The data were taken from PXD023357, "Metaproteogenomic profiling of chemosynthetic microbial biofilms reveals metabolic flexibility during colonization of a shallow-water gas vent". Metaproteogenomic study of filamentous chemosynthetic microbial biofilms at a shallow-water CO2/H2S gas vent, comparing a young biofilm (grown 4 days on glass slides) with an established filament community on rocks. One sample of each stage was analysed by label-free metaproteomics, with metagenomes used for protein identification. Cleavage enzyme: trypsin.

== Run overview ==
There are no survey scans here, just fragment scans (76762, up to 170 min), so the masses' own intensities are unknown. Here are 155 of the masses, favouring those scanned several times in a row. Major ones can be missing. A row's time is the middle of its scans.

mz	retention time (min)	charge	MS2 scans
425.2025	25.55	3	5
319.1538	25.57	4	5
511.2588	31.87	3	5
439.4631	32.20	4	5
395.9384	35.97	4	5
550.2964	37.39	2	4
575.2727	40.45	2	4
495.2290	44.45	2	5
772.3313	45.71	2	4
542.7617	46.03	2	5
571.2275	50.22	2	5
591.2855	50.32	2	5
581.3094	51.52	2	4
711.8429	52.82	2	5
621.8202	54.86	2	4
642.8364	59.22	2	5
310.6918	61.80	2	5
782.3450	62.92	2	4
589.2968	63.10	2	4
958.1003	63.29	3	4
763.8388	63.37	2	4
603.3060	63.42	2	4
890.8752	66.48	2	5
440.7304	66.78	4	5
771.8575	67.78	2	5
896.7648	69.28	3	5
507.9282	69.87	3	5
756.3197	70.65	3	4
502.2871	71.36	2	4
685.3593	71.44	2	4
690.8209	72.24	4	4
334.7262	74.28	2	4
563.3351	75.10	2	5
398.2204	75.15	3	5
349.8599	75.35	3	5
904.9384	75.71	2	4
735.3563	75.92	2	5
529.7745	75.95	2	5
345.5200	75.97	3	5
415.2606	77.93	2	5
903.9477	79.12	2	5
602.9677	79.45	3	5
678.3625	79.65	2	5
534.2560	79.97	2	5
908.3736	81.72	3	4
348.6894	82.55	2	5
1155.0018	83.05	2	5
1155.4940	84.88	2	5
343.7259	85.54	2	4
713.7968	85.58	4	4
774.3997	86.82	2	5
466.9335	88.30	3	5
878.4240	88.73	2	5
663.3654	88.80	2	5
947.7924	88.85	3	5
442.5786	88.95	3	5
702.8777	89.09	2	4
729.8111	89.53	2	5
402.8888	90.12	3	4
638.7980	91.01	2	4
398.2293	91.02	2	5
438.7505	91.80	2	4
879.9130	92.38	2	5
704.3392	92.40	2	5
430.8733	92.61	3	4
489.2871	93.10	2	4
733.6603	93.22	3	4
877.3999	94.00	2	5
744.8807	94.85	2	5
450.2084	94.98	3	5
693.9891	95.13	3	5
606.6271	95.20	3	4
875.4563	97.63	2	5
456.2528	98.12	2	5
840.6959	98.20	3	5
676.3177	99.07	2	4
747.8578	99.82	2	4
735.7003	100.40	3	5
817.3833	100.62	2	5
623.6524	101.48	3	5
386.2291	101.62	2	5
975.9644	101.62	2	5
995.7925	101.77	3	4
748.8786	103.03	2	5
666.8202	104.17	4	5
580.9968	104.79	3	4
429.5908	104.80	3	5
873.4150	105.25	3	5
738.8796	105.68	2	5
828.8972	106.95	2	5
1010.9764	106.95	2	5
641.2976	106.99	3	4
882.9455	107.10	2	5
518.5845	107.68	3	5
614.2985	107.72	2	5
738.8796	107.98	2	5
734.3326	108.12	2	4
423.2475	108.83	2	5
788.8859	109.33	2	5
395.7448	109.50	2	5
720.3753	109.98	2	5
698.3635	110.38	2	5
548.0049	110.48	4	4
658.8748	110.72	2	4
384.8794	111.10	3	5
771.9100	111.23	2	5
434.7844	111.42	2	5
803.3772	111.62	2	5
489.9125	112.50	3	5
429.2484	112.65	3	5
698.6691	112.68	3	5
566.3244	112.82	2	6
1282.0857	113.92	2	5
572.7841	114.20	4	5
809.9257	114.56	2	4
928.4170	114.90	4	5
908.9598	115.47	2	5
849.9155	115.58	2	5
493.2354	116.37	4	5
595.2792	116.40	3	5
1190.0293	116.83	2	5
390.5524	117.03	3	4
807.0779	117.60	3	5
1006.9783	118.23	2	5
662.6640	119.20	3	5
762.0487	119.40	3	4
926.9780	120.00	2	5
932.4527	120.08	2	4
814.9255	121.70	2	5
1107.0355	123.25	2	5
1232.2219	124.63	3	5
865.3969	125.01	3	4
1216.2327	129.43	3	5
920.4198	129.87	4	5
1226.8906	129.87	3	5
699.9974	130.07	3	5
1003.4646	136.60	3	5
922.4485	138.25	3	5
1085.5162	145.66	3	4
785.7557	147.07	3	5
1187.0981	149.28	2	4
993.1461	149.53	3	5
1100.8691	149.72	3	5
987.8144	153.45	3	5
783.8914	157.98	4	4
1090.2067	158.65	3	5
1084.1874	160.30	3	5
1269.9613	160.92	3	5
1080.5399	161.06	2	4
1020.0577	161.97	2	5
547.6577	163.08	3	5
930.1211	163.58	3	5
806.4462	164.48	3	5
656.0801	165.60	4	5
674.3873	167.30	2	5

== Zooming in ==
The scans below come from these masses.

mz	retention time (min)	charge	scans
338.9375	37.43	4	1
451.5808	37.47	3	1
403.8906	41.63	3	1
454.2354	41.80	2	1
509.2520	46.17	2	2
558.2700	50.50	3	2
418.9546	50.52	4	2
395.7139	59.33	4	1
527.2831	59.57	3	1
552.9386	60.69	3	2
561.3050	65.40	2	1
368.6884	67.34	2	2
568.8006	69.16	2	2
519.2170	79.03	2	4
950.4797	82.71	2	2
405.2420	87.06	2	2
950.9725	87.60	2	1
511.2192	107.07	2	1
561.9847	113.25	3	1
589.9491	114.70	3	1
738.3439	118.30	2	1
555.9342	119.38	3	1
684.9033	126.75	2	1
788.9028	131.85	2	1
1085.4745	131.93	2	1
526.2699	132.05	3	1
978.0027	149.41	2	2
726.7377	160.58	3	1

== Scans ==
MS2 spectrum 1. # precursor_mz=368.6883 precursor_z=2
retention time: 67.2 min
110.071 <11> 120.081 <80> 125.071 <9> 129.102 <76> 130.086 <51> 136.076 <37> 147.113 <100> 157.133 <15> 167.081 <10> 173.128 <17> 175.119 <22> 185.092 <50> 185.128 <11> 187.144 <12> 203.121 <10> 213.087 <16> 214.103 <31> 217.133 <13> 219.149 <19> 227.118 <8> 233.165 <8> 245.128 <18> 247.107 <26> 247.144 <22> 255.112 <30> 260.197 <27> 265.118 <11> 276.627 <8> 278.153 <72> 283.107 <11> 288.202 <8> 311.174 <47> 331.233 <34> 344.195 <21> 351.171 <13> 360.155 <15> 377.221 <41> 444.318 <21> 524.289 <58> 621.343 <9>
Interpretation: unknown

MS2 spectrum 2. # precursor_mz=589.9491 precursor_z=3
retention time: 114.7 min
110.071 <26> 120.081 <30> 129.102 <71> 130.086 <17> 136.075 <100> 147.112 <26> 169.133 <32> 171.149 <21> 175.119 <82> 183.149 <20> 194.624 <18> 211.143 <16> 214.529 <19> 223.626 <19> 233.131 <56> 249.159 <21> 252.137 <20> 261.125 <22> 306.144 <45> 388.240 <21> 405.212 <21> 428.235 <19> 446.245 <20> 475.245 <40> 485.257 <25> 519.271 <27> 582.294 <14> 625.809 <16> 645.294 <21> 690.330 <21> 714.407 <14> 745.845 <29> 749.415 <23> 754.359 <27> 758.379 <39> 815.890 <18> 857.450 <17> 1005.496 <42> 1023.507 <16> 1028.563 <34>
Interpretation: M[+15.9949]LQESVDALFDN[+0.9840]GRR, 0.98
Peaks accounted for: y1 = 175.12 | a2 = 233.13 | y8++ = 475.25 | F immonium = 120.08 | y13-NH3++ = 745.85 | y13++ = 754.36 | y4-H2O = 485.26 | b2 = 261.13 | y12++ = 690.33 | y3 = 388.24 | y4++ = 252.14 | y3++ = 194.62 | y11++ = 625.81 | y10++ = 582.29

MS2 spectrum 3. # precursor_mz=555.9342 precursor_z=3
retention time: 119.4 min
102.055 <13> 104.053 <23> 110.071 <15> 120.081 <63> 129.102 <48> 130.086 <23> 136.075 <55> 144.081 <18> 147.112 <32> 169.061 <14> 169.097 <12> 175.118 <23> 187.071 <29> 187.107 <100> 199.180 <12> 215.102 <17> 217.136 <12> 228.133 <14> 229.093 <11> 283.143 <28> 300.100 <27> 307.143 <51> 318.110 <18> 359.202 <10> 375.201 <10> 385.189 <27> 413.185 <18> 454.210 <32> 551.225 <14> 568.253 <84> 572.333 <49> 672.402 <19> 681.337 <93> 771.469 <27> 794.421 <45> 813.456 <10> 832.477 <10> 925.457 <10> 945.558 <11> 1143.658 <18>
Interpretation: no confident match

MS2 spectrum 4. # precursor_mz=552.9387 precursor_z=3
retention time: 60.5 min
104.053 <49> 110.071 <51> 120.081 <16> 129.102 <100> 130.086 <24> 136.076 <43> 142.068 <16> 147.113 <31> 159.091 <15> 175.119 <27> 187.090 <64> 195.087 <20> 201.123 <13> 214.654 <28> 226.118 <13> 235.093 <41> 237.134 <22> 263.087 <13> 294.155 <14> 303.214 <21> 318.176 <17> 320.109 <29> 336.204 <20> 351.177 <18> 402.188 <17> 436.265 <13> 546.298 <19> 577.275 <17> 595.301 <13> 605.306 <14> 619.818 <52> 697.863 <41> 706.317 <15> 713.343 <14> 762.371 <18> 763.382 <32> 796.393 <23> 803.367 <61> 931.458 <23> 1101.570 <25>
Interpretation: MMGVHGVK[+14.0157]PEMQGNK, 0.70
Peaks accounted for: y1-H2O = 129.10 | y7 = 803.37 | y11++ = 619.82 | H immonium = 110.07 | M immonium = 104.05 | y13++ = 697.86 | a2 = 235.09 | y14++ = 763.38 | y1 = 147.11 | b3 = 320.11 | y10 = 1101.57 | y1-NH3 = 130.09 | VH internal = 237.13 | HG internal = 195.09 | GVHG internal = 351.18 | y3 = 318.18 | y5 = 577.28 | y7++ = 402.19 | y6 = 706.32 | GVH internal = 294.16 | b2 = 263.09 | HGVK[+14.0157] internal = 436.27

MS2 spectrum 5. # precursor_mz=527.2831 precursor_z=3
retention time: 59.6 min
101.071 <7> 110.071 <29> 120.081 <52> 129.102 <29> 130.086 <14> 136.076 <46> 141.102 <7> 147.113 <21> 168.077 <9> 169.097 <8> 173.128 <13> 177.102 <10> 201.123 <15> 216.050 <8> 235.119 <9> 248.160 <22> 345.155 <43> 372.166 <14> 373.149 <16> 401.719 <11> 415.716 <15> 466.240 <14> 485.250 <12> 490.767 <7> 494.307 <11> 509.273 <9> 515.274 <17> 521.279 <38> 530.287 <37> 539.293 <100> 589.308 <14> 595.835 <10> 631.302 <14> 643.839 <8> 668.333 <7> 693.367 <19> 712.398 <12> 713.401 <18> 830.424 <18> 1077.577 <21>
Interpretation: QGGFIPGVRPGEHTK, 0.90
Peaks accounted for: y10++ = 539.29 | F immonium = 120.08 | precursor-H2O+++ = 521.28 | y10-H2O++ = 530.29 | y1-H2O = 129.10 | H immonium = 110.07 | y2 = 248.16 | y1 = 147.11 | y10 = 1077.58 | b4-NH3 = 373.15 | y1-NH3 = 130.09 | b4-H2O = 372.17 | b12-H2O++ = 589.31 | b5-H2O = 485.25 | y11++ = 595.84 | b2-H2O = 168.08 | y6 = 668.33 | a1 = 101.07 | y9++ = 490.77

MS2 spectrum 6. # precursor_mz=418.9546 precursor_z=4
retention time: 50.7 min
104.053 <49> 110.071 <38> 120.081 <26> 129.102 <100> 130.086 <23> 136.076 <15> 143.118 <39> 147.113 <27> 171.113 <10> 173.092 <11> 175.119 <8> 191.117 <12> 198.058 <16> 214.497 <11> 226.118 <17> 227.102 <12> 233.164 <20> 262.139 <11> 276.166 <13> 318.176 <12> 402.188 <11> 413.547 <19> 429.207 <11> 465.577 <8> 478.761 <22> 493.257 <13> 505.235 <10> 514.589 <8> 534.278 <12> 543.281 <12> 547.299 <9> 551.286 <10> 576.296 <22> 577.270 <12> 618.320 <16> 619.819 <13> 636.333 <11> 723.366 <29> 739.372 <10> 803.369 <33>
Interpretation: MM[+15.9949]GVHGVK[+14.0157]PEMQGNK, 0.45; M[+15.9949]MGVHGVK[+14.0157]PEMQGNK, 0.40
Peaks accounted for, taking the likeliest candidate: y1-H2O = 129.10 | M immonium = 104.05 | H immonium = 110.07 | y7 = 803.37 | y1 = 147.11 | y1-NH3 = 130.09 | y11+++ = 413.55 | y11++ = 619.82 | y3 = 318.18 | y5 = 577.27 | y4-NH3 = 429.21 | y7++ = 402.19 | y10++ = 551.29 | y13+++ = 465.58 | y14+++ = 514.59

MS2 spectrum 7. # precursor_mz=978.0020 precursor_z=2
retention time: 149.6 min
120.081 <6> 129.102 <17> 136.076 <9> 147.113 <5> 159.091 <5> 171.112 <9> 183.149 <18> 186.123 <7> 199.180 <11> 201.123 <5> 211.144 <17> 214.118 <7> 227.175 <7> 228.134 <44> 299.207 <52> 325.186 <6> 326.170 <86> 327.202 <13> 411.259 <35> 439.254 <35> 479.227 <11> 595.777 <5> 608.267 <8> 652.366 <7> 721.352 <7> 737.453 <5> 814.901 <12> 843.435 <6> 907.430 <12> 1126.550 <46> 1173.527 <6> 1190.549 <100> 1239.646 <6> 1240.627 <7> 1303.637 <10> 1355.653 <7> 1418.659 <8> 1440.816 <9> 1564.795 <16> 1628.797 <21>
Interpretation: IGGVPLDIPSDWLANMEK, 0.90
Peaks accounted for: y10 = 1190.55 | PLD internal = 326.17 | a4 = 299.21 | b3 = 228.13 | PLDI internal = 439.25 | y14 = 1628.80 | y1-H2O = 129.10 | b4 = 327.20 | y14++ = 814.90 | y11 = 1303.64 | b2 = 171.11 | y12 = 1418.66 | b7 = 652.37 | GGV internal = 214.12 | y10-NH3 = 1173.53 | W immonium = 159.09 | y1 = 147.11 | y10++ = 595.78

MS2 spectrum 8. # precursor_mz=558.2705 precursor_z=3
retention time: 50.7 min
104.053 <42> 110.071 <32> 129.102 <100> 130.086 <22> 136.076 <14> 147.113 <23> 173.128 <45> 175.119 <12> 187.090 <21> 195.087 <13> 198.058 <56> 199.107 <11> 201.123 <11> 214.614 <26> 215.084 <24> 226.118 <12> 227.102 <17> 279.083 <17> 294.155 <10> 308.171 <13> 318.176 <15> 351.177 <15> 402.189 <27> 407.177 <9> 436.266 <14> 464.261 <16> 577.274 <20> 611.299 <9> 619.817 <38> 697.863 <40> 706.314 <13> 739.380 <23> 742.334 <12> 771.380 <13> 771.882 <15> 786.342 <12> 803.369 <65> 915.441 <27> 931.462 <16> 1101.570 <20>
Interpretation: not identified

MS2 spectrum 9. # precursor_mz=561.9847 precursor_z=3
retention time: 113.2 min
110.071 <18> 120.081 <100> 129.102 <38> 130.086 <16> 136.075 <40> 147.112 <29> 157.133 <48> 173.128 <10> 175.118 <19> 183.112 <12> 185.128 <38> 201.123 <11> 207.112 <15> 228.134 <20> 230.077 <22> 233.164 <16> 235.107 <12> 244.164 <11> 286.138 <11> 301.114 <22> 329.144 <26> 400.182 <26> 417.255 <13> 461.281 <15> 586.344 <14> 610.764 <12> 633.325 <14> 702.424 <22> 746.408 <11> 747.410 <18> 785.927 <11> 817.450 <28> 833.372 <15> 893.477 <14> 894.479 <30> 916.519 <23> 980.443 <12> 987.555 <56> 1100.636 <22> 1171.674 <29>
Interpretation: IANDVAIAVDQLGTRK, 0.99
Peaks accounted for: y9 = 987.56 | a2 = 157.13 | y1-H2O = 129.10 | b2 = 185.13 | y11 = 1171.67 | y1 = 147.11 | y7 = 817.45 | NDV internal = 329.14 | ANDV internal = 400.18 | y8 = 916.52 | y10 = 1100.64 | y6 = 702.42 | AND internal = 301.11 | y1-NH3 = 130.09 | y4 = 461.28 | y11++ = 586.34 | DVA internal = 286.14 | y15++ = 785.93

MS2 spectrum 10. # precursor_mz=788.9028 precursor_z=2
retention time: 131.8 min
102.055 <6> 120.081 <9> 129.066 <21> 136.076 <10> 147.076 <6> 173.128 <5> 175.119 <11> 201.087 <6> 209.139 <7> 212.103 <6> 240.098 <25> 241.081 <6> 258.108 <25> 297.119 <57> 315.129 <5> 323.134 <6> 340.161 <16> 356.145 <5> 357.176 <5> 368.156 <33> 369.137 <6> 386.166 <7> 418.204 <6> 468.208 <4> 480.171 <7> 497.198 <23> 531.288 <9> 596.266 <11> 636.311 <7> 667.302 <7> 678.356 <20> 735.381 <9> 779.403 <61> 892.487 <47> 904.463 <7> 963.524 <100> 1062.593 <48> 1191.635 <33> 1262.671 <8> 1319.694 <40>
Interpretation: EQGAEVAITFLNER, 0.99
Peaks accounted for: y8 = 963.52 | y6 = 779.40 | b3-H2O = 297.12 | y9 = 1062.59 | y7 = 892.49 | y12 = 1319.69 | b4-H2O = 368.16 | y10 = 1191.64 | b2 = 258.11 | b2-H2O = 240.10 | b5-H2O = 497.20 | GA internal = 129.07 | y5 = 678.36 | y1 = 175.12 | b6-H2O = 596.27 | F immonium = 120.08 | y4 = 531.29 | y11 = 1262.67 | b7-H2O = 667.30 | b4 = 386.17 | b4-NH3 = 369.14 | y3 = 418.20 | b2-NH3 = 241.08 | a1 = 102.06 | AE internal = 201.09 | LNE internal = 357.18 | b3 = 315.13

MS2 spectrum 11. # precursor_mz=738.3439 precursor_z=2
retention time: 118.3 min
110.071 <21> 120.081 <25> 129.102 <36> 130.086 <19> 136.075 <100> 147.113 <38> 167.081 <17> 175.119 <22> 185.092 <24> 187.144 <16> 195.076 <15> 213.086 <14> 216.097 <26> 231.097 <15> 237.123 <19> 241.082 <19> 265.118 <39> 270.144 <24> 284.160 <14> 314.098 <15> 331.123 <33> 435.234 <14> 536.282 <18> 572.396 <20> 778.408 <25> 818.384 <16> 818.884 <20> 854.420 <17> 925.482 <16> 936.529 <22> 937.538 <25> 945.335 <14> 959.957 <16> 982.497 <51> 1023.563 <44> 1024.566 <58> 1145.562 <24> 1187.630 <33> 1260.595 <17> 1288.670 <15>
Interpretation: TNDYGFLETPYR, 0.99
Peaks accounted for: Y immonium = 136.08 | y8 = 982.50 | b3 = 331.12 | b2 = 216.10 | F immonium = 120.08 | y6 = 778.41 | y9 = 1145.56 | y1 = 175.12 | y4 = 536.28 | y10 = 1260.60 | y7 = 925.48 | b3-NH3 = 314.10 | y3 = 435.23

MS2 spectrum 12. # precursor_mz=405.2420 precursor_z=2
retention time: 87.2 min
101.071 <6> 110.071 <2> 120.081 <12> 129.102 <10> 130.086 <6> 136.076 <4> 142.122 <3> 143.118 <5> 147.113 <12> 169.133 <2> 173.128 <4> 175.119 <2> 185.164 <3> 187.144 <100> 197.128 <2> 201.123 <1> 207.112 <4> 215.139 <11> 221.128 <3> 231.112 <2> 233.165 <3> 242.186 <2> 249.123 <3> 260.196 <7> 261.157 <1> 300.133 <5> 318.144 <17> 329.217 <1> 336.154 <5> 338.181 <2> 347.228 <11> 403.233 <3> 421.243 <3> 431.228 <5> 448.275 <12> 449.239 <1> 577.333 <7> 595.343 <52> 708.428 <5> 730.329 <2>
Interpretation: TIFSTLK, 0.90
Peaks accounted for: a2 = 187.14 | y5 = 595.34 | FST-H2O internal = 318.14 | F immonium = 120.08 | y1 = 147.11 | y4 = 448.28 | b2 = 215.14 | y1-H2O = 129.10 | y2 = 260.20 | y5-H2O = 577.33 | y1-NH3 = 130.09 | FST internal = 336.15 | y6 = 708.43 | b4-H2O = 431.23 | a4 = 421.24 | IF-CO internal = 233.17 | b2-H2O = 197.13 | y2-H2O = 242.19 | IF internal = 261.16 | b4 = 449.24

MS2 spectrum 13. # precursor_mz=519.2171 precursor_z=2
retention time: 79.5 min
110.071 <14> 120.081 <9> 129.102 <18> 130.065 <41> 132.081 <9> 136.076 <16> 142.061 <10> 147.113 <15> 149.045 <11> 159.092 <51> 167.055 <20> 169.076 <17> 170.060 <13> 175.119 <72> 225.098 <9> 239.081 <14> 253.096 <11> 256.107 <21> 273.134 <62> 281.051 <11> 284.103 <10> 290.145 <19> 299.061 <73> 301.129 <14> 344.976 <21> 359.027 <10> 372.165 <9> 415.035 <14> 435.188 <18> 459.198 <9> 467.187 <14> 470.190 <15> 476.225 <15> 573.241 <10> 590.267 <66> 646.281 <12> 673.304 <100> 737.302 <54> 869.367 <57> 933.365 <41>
Interpretation: NWM[+15.9949]NWDR, 0.99
Peaks accounted for: y5-CH4SO = 673.30 | y1 = 175.12 | y4 = 590.27 | a2 = 273.13 | y5 = 737.30 | W immonium = 159.09 | y2 = 290.15 | y3 = 476.23 | b2 = 301.13 | y4-NH3 = 573.24 | b2-NH3 = 284.10 | y3-NH3 = 459.20

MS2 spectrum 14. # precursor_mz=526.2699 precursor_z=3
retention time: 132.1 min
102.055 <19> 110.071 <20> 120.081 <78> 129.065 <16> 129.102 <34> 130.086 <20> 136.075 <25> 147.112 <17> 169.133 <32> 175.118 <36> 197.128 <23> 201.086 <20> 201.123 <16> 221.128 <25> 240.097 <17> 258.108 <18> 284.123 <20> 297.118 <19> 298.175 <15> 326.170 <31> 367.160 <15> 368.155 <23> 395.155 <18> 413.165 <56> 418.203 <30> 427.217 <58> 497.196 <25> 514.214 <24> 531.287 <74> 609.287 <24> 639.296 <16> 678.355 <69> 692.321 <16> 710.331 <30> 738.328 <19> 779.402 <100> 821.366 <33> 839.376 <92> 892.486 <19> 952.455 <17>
The same neutral mass as scan 10, at another charge and at about the same time. Recurring here: scan 10's b2, y1, y3, y4, y5, y6 and y7.
Interpretation: EQGAEVAITFLNER, 0.99
Peaks accounted for: y6 = 779.40 | F immonium = 120.08 | y4 = 531.29 | y5 = 678.36 | y1 = 175.12 | y3 = 418.20 | b5-H2O = 497.20 | b4-H2O = 368.16 | AE internal = 201.09 | y7 = 892.49 | a1 = 102.06 | b3-H2O = 297.12 | b2 = 258.11 | b2-H2O = 240.10 | GA internal = 129.07

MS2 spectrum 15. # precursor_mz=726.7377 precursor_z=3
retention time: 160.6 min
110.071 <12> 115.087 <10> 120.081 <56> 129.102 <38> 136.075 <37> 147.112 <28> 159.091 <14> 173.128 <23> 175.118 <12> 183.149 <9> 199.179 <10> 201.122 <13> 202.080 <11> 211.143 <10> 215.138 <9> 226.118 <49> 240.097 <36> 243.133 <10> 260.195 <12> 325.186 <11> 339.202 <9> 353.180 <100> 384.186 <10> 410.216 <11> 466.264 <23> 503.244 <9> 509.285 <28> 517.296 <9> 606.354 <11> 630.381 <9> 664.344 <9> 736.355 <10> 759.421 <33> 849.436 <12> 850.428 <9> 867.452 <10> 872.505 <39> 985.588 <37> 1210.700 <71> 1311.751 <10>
Interpretation: AN[-17.0265]ALISNSLTPQLLELEQIK, 0.70
Peaks accounted for: b4 = 353.18 | y10 = 1210.70 | PQ internal = 226.12 | y7 = 872.51 | y1-H2O = 129.10 | y8 = 985.59 | b3 = 240.10 | y6 = 759.42 | y1 = 147.11 | IS-CO internal = 173.13 | b5 = 466.26 | IS internal = 201.12 | y2 = 260.20 | b9-H2O = 849.44 | SN internal = 202.08 | a4 = 325.19 | y11 = 1311.75 | b9 = 867.45 | LE internal = 243.13 | b8-H2O = 736.36 | y4 = 517.30 | y5 = 630.38 | b9-NH3 = 850.43 | PQL internal = 339.20 | LT internal = 215.14

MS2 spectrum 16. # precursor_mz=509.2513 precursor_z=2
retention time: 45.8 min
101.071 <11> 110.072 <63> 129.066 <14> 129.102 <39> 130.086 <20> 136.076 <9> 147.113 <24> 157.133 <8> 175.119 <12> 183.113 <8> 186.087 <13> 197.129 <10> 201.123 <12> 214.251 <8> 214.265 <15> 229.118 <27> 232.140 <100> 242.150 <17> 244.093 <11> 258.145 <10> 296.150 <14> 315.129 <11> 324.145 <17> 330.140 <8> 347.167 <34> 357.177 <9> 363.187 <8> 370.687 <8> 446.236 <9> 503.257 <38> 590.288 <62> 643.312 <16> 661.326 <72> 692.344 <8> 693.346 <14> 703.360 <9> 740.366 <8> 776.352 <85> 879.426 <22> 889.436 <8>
Interpretation: GALDASGVN[+0.9840]GR, 0.99
Peaks accounted for: y2 = 232.14 | y8 = 776.35 | y7 = 661.33 | y6 = 590.29 | y5 = 503.26 | y3 = 347.17 | LD internal = 229.12 | b3 = 242.15 | y7-H2O = 643.31 | b2 = 129.07 | y1 = 175.12 | LD-CO internal = 201.12 | a2 = 101.07 | y4 = 446.24 | b4 = 357.18 | y3-NH3 = 330.14 | y9 = 889.44

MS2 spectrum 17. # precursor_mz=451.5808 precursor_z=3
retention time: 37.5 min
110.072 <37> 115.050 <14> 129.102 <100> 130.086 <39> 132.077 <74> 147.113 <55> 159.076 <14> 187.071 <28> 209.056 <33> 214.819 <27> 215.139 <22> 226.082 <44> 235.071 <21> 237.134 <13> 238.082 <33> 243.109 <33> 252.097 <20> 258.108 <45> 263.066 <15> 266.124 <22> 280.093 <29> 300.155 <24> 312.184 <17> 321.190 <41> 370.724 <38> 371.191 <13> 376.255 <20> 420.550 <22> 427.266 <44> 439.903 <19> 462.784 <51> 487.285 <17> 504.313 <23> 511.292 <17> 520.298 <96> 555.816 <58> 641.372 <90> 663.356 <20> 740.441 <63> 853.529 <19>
Interpretation: NQADALVHQTKK, 0.99
Peaks accounted for: y1-H2O = 129.10 | y9++ = 520.30 | y5 = 641.37 | y6 = 740.44 | y10++ = 555.82 | y1 = 147.11 | y8++ = 462.78 | ADA internal = 258.11 | y7++ = 427.27 | b2-NH3 = 226.08 | y5++ = 321.19 | y1-NH3 = 130.09 | y6++ = 370.72 | H immonium = 110.07 | b2 = 243.11 | AD internal = 187.07 | DAL internal = 300.16 | y4 = 504.31 | HQ internal = 266.12 | y3 = 376.26 | y7 = 853.53 | y9-H2O++ = 511.29 | y5-H2O++ = 312.18 | y4-NH3 = 487.29 | AD-CO internal = 159.08 | VH internal = 237.13 | ADAL internal = 371.19

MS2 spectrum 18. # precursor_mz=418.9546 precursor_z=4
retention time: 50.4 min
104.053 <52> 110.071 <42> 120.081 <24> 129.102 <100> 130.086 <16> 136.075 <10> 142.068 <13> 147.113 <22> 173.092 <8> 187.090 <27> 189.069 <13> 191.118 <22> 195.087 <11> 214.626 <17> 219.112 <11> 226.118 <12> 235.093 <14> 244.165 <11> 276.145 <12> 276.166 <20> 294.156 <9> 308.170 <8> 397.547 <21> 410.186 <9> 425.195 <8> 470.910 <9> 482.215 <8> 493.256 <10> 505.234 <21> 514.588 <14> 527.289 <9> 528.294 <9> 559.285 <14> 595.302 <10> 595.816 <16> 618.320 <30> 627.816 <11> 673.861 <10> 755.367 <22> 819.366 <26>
Interpretation: MMGVHGVK[+14.0157]PEM[+15.9949]QGNK, 0.35
Peaks accounted for: y1-H2O = 129.10 | M immonium = 104.05 | H immonium = 110.07 | y7 = 819.37 | y7-CH4SO = 755.37 | y1 = 147.11 | y11-CH4SO++ = 595.82 | y1-NH3 = 130.09 | y14+++ = 514.59 | a2 = 235.09 | y10++ = 559.29 | y11++ = 627.82 | GVH internal = 294.16 | y13+++ = 470.91 | y7++ = 410.19 | y10-CH4SO++ = 527.29 | MGVH internal = 425.20

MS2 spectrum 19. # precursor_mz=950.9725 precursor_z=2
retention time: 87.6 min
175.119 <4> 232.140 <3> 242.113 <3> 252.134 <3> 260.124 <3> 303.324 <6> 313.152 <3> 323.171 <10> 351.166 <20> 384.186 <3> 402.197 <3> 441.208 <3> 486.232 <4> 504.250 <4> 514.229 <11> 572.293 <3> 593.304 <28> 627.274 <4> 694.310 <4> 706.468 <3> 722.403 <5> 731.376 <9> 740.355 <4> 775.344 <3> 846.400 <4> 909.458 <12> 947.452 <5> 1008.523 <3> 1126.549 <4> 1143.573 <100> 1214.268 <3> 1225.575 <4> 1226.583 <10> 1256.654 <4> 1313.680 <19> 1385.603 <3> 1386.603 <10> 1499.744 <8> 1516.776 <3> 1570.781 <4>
Interpretation: SATAAGEGLPVTN[+0.9840]NINTGGR, 0.95
Peaks accounted for: y11 = 1143.57 | y13 = 1313.68 | y7 = 731.38 | y15 = 1499.74 | y9 = 947.45 | b8-H2O = 627.27 | y5 = 504.25 | b9-H2O = 740.36 | y16 = 1570.78 | y1 = 175.12 | y8 = 846.40 | y12 = 1256.65 | y11-NH3 = 1126.55 | b5-H2O = 384.19 | b4-H2O = 313.15 | b5 = 402.20 | y2 = 232.14 | b3-H2O = 242.11 | b6-H2O = 441.21 | b3 = 260.12 | y11++ = 572.29

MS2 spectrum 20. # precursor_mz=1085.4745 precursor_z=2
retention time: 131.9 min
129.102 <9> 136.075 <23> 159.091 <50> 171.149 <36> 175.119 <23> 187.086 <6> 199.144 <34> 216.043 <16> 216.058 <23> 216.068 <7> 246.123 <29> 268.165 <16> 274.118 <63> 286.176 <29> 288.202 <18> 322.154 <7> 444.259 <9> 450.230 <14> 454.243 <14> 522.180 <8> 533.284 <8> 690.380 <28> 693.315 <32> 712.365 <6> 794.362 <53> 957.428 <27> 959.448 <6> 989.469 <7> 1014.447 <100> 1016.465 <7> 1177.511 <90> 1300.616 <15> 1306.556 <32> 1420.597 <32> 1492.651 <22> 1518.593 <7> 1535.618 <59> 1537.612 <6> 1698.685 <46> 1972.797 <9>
Interpretation: VVSWYDNEYGYTC[+57.0215]NMLR, 0.99
Peaks accounted for: y8 = 1014.45 | y9 = 1177.51 | SW internal = 274.12 | y12 = 1535.62 | y6 = 794.36 | W immonium = 159.09 | y13 = 1698.69 | a2 = 171.15 | b2 = 199.14 | y5 = 693.32 | y10 = 1306.56 | y11 = 1420.60 | SW-CO internal = 246.12 | b3 = 286.18 | y7 = 957.43 | y1 = 175.12 | Y immonium = 136.08 | y2 = 288.20 | b3-H2O = 268.17 | b4-H2O = 454.24 | YDNE internal = 522.18 | y4 = 533.28 | y12-NH3 = 1518.59

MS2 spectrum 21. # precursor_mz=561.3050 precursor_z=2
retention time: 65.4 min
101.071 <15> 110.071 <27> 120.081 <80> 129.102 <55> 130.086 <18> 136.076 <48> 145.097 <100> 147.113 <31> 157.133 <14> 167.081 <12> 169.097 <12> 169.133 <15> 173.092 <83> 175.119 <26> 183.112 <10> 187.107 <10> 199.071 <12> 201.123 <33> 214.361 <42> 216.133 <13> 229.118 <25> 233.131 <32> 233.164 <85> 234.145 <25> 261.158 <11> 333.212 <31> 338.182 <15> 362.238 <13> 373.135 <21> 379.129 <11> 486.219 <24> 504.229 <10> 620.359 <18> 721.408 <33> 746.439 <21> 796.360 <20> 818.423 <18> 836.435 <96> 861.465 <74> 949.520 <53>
Interpretation: TAIDTSSIVSK, 0.99
Peaks accounted for: a2 = 145.10 | y8 = 836.44 | b2 = 173.09 | y1-H2O = 129.10 | y9 = 949.52 | y7 = 721.41 | SI internal = 201.12 | y3 = 333.21 | y1 = 147.11 | y2 = 234.15 | ID internal = 229.12 | y6 = 620.36 | y1-NH3 = 130.09 | y8-H2O = 818.42 | y2-H2O = 216.13 | VS-H2O internal = 169.10 | VS internal = 187.11 | SI-H2O internal = 183.11

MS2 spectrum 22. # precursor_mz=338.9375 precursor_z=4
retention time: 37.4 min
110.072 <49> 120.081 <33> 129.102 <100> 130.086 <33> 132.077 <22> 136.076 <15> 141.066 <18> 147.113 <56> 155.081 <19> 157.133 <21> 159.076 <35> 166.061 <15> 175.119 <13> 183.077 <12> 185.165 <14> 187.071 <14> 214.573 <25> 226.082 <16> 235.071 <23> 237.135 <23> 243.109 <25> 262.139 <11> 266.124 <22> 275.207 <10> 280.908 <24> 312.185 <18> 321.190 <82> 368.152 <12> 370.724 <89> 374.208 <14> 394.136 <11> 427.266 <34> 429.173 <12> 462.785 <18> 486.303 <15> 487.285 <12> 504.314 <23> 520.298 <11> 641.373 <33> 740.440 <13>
Same neutral mass as scan 17, at another charge and at about the same time. Shared peaks include scan 17's y4, y5, y5++, y6, y6++, y7++, y8++ and y9++.
Interpretation: NQADALVHQTKK, 0.99
Peaks accounted for: y1-H2O = 129.10 | y6++ = 370.72 | y5++ = 321.19 | y1 = 147.11 | H immonium = 110.07 | AD-CO internal = 159.08 | y7++ = 427.27 | y1-NH3 = 130.09 | y5 = 641.37 | b2 = 243.11 | y4 = 504.31 | VH internal = 237.14 | HQ internal = 266.12 | y5-H2O++ = 312.19 | y8++ = 462.79 | b2-NH3 = 226.08 | y4-H2O = 486.30 | AD internal = 187.07 | y6 = 740.44 | y4-NH3 = 487.29 | b4 = 429.17 | y9++ = 520.30 | y2 = 275.21

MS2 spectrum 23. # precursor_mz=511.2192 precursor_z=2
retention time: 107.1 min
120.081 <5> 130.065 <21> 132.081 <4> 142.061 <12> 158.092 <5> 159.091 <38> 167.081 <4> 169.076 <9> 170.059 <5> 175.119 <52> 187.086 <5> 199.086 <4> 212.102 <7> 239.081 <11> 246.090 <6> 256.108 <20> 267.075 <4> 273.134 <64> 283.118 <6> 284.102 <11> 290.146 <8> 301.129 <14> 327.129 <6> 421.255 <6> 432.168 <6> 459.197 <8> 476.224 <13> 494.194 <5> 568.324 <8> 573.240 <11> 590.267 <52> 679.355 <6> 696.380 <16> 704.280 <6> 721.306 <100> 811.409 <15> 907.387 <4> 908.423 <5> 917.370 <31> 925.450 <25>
Compared with scan 13, the neutral mass is about 16.00 Da lighter. Shared peaks include scan 13's b2, y1, y2, y3 and y4. Moved by the same mass: that scan's y5 to 721.31.
Interpretation: NWMNWDR, 0.99
Peaks accounted for: y5 = 721.31 | a2 = 273.13 | y1 = 175.12 | y4 = 590.27 | W immonium = 159.09 | b2 = 301.13 | y3 = 476.22 | b2-NH3 = 284.10 | y4-NH3 = 573.24 | y3-NH3 = 459.20 | y2 = 290.15 | b2-H2O = 283.12 | b3 = 432.17 | MN internal = 246.09 | y5-NH3 = 704.28 | y1-NH3 = 158.09 | y6 = 907.39

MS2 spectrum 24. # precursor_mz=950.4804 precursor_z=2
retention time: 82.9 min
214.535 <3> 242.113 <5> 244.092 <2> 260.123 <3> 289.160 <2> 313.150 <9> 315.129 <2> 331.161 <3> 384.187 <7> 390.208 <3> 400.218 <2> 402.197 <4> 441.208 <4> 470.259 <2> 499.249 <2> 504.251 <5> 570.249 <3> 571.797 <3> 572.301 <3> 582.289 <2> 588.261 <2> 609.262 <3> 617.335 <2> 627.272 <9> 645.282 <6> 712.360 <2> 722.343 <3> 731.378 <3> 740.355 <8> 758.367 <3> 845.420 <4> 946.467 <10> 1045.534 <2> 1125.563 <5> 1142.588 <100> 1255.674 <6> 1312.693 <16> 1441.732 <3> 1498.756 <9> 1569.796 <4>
Relative to scan 19, this peptide measures about 0.98 Da lighter. Recurring here: scan 19's b3, b5, y5 and y7. Shifted by that mass, divided by the ion's charge: scan 19's y8 to 845.42, y9 to 946.47, y11 to 1142.59, y11++ to 571.80, y12 to 1255.67.
Interpretation: SATAAGEGLPVTNNINTGGR, 0.99
Peaks accounted for: y11 = 1142.59 | y13 = 1312.69 | y9 = 946.47 | y15 = 1498.76 | b8-H2O = 627.27 | b4-H2O = 313.15 | b9-H2O = 740.36 | b5-H2O = 384.19 | b8 = 645.28 | y12 = 1255.67 | y5 = 504.25 | b3-H2O = 242.11 | y11-NH3 = 1125.56 | b5 = 402.20 | b6-H2O = 441.21 | y8 = 845.42 | y16 = 1569.80 | y7 = 731.38 | b4 = 331.16 | y11++ iso1 = 572.30 | y11++ = 571.80 | b9 = 758.37 | b3 = 260.12 | y14 = 1441.73 | y4 = 390.21 | b7-H2O = 570.25 | y3 = 289.16 | y6 = 617.34 | AGEG internal = 315.13 | y14-H2O++ = 712.36 | GEG internal = 244.09 | y10 = 1045.53 | b7 = 588.26

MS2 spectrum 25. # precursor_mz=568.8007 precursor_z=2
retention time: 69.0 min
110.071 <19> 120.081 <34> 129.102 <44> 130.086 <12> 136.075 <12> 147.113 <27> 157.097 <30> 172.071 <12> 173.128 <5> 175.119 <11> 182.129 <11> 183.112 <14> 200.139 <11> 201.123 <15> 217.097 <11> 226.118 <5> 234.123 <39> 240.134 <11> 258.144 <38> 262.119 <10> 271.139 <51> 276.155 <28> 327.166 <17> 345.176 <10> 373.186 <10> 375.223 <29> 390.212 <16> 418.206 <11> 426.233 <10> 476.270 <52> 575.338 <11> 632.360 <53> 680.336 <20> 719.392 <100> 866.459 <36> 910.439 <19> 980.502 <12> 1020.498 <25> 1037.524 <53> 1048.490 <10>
Interpretation: VGNFSGVTVEK, 0.99
Peaks accounted for: y7 = 719.39 | y6 = 632.36 | y10 = 1037.52 | y4 = 476.27 | b3 = 271.14 | a2 = 129.10 | NF-CO internal = 234.12 | y2-H2O = 258.14 | y8 = 866.46 | F immonium = 120.08 | b2 = 157.10 | y3 = 375.22 | y2 = 276.16 | y1 = 147.11 | y10-NH3 = 1020.50 | a4 = 390.21 | VT internal = 201.12 | VT-H2O internal = 183.11 | y9 = 980.50 | y1-NH3 = 130.09 | GN internal = 172.07 | y5 = 575.34 | b4 = 418.21 | NF internal = 262.12 | SGVT internal = 345.18 | VT-CO internal = 173.13

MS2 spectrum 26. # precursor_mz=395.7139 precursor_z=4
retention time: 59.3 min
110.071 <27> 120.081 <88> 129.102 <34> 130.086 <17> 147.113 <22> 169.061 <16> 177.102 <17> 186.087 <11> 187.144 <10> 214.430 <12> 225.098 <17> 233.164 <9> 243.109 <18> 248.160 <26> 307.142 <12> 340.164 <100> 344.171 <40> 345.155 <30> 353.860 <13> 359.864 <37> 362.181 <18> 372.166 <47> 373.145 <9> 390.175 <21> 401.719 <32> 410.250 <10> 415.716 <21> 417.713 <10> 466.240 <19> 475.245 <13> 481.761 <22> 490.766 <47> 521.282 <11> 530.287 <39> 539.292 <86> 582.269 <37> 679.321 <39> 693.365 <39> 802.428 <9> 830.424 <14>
The same neutral mass as scan 5, in a different charge state and at about the same time. Recurring here: scan 5's y1, y2, y9++ and y10++.
Interpretation: QGGFIPGVRPGEHTK, 0.99
Peaks accounted for: F immonium = 120.08 | y10++ = 539.29 | b4-H2O = 372.17 | y9++ = 490.77 | y10-H2O++ = 530.29 | y10+++ = 359.86 | y1-H2O = 129.10 | H immonium = 110.07 | y2 = 248.16 | y9-H2O++ = 481.76 | y1 = 147.11 | b4 = 390.18 | b3 = 243.11 | a4 = 362.18 | y1-NH3 = 130.09 | b3-H2O = 225.10 | b2-NH3 = 169.06 | b2 = 186.09 | PGVR internal = 410.25

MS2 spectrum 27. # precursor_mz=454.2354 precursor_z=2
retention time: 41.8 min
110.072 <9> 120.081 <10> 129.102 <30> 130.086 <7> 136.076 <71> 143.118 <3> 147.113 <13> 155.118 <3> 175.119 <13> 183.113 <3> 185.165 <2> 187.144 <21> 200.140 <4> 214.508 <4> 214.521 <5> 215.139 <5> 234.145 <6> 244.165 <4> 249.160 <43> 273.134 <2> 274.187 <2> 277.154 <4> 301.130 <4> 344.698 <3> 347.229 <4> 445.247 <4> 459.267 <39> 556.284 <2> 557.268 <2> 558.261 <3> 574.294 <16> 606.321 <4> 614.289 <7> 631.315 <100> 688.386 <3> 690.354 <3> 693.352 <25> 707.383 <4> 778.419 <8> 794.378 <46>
Interpretation: IYGN[+0.9840]GQVR, 0.99
Peaks accounted for: y6 = 631.32 | Y immonium = 136.08 | y7 = 794.38 | a2 = 249.16 | y4 = 459.27 | y5 = 574.29 | y1 = 175.12 | y6-NH3 = 614.29 | b2 = 277.15 | y2 = 274.19 | y5-NH3 = 557.27

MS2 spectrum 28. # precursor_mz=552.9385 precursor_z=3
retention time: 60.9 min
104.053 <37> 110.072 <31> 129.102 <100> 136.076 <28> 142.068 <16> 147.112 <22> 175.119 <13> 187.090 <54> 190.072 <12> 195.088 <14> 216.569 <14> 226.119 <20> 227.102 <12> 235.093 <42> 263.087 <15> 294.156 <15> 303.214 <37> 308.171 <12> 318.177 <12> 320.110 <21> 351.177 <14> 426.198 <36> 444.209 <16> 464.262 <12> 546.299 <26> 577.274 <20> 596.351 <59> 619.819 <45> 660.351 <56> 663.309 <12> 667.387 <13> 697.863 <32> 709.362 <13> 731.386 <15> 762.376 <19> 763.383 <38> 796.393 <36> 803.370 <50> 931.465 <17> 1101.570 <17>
Interpretation: MMGVHGVK[+14.0157]PEMQGNK, 0.55
Peaks accounted for: y1-H2O = 129.10 | y12-H2O++ = 660.35 | y7 = 803.37 | y11++ = 619.82 | a2 = 235.09 | y14++ = 763.38 | M immonium = 104.05 | y13++ = 697.86 | H immonium = 110.07 | y1 = 147.11 | b3 = 320.11 | y5 = 577.27 | y10 = 1101.57 | GVH internal = 294.16 | b2 = 263.09 | HG internal = 195.09 | GVHG internal = 351.18 | y3 = 318.18 | PE internal = 227.10

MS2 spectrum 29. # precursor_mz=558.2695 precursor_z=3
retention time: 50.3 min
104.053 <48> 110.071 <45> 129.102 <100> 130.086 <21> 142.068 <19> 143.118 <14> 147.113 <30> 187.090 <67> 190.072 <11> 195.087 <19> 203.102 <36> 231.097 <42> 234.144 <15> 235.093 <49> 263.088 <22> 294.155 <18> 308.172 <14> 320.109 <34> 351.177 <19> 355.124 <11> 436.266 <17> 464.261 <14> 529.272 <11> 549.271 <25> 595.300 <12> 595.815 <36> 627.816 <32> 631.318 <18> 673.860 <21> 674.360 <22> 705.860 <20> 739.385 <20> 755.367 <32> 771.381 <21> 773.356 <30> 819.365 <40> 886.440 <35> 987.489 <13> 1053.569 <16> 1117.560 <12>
Interpretation: MMGVHGVK[+14.0157]PEM[+15.9949]QGNK, 0.85
Peaks accounted for: y1-H2O = 129.10 | a2 = 235.09 | M immonium = 104.05 | H immonium = 110.07 | y7 = 819.37 | y11-CH4SO++ = 595.82 | b3 = 320.11 | y7-CH4SO = 755.37 | y11++ = 627.82 | y1 = 147.11 | b2 = 263.09 | y13-CH4SO++ iso1 = 674.36 | y13-CH4SO++ = 673.86 | y1-NH3 = 130.09 | y14++ = 771.38 | y13++ = 705.86 | y14-CH4SO++ = 739.39 | GVHG internal = 351.18 | GVH internal = 294.16 | HGVK[+14.0157] internal = 436.27 | y10-CH4SO = 1053.57 | y10 = 1117.56 | y5-CH4SO = 529.27

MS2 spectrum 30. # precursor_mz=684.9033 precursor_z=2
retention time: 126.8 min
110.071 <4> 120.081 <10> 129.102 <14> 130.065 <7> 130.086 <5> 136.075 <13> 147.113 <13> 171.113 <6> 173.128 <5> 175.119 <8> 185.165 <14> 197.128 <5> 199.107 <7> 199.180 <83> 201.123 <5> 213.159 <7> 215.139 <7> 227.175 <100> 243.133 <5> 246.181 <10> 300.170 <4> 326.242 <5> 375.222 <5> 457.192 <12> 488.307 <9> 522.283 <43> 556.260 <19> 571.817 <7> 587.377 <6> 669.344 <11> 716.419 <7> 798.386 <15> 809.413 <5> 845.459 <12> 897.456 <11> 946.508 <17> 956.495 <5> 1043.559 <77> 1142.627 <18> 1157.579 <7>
Interpretation: IIVPTEEVIEVK, 0.50; ILVPTEEVIEVK, 0.50
Peaks accounted for, taking the likeliest candidate: b2 = 227.18 | a2 = 199.18 | y9 = 1043.56 | y9++ = 522.28 | PTEEV internal = 556.26 | y10 = 1142.63 | y8 = 946.51 | IV-CO internal = 185.17 | y1-H2O = 129.10 | y1 = 147.11 | PTEE internal = 457.19 | y7 = 845.46 | PTEEVI internal = 669.34 | y2 = 246.18 | y4 = 488.31 | y6 = 716.42 | IE-CO internal = 215.14 | PT internal = 199.11 | y10++ = 571.82 | IV internal = 213.16 | PT-CO internal = 171.11 | y5 = 587.38 | VP internal = 197.13 | y1-NH3 = 130.09 | b3 = 326.24 | y3 = 375.22 | IE internal = 243.13

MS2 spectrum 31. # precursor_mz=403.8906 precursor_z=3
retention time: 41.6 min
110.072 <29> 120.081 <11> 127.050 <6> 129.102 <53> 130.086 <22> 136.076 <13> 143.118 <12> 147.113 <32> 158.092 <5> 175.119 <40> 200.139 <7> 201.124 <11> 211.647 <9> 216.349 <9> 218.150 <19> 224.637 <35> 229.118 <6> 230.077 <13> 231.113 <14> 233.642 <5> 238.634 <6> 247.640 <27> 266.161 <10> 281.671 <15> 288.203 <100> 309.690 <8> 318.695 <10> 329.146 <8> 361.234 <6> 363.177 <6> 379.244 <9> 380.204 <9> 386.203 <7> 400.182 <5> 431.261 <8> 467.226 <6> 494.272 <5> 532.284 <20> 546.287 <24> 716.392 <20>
Interpretation: HKIN[+0.9840]GIDNVAK, 0.99
Peaks accounted for: y1-H2O = 129.10 | y1 = 147.11 | H immonium = 110.07 | b4++ = 247.64 | y5 = 546.29 | y1-NH3 = 130.09 | b10++ = 532.28 | y7 = 716.39 | y2 = 218.15 | y2-NH3 = 201.12 | b2 = 266.16 | b3 = 379.24 | DNV internal = 329.15 | y4 = 431.26 | y2-H2O = 200.14 | b3-H2O = 361.23 | b4-H2O++ = 238.63 | GIDN internal = 400.18 | b4 = 494.27

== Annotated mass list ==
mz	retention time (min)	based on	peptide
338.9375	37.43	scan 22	NQADALVHQTKK
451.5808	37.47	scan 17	NQADALVHQTKK
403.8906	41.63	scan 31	HKIN[+0.9840]GIDNVAK
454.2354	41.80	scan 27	IYGN[+0.9840]GQVR
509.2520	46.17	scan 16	GALDASGVN[+0.9840]GR
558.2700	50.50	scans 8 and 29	MMGVHGVK[+14.0157]PEM[+15.9949]QGNK
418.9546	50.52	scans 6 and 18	MM[+15.9949]GVHGVK[+14.0157]PEMQGNK (site uncertain)
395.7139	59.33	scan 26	QGGFIPGVRPGEHTK
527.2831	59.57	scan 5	QGGFIPGVRPGEHTK
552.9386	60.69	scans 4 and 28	MMGVHGVK[+14.0157]PEMQGNK (uncertain)
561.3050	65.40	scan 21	TAIDTSSIVSK
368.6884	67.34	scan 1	unknown
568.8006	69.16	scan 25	VGNFSGVTVEK
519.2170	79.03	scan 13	NWM[+15.9949]NWDR
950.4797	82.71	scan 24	SATAAGEGLPVTNNINTGGR
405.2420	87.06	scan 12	TIFSTLK
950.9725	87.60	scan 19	SATAAGEGLPVTN[+0.9840]NINTGGR
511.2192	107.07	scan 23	NWMNWDR
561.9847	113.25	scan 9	IANDVAIAVDQLGTRK
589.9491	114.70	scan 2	M[+15.9949]LQESVDALFDN[+0.9840]GRR
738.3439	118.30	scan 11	TNDYGFLETPYR
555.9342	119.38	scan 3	unknown
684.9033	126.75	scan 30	IIVPTEEVIEVK (I or L uncertain)
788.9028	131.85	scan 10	EQGAEVAITFLNER
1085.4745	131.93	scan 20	VVSWYDNEYGYTC[+57.0215]NMLR
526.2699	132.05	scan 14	EQGAEVAITFLNER
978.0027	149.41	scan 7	IGGVPLDIPSDWLANMEK
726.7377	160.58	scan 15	AN[-17.0265]ALISNSLTPQLLELEQIK (uncertain)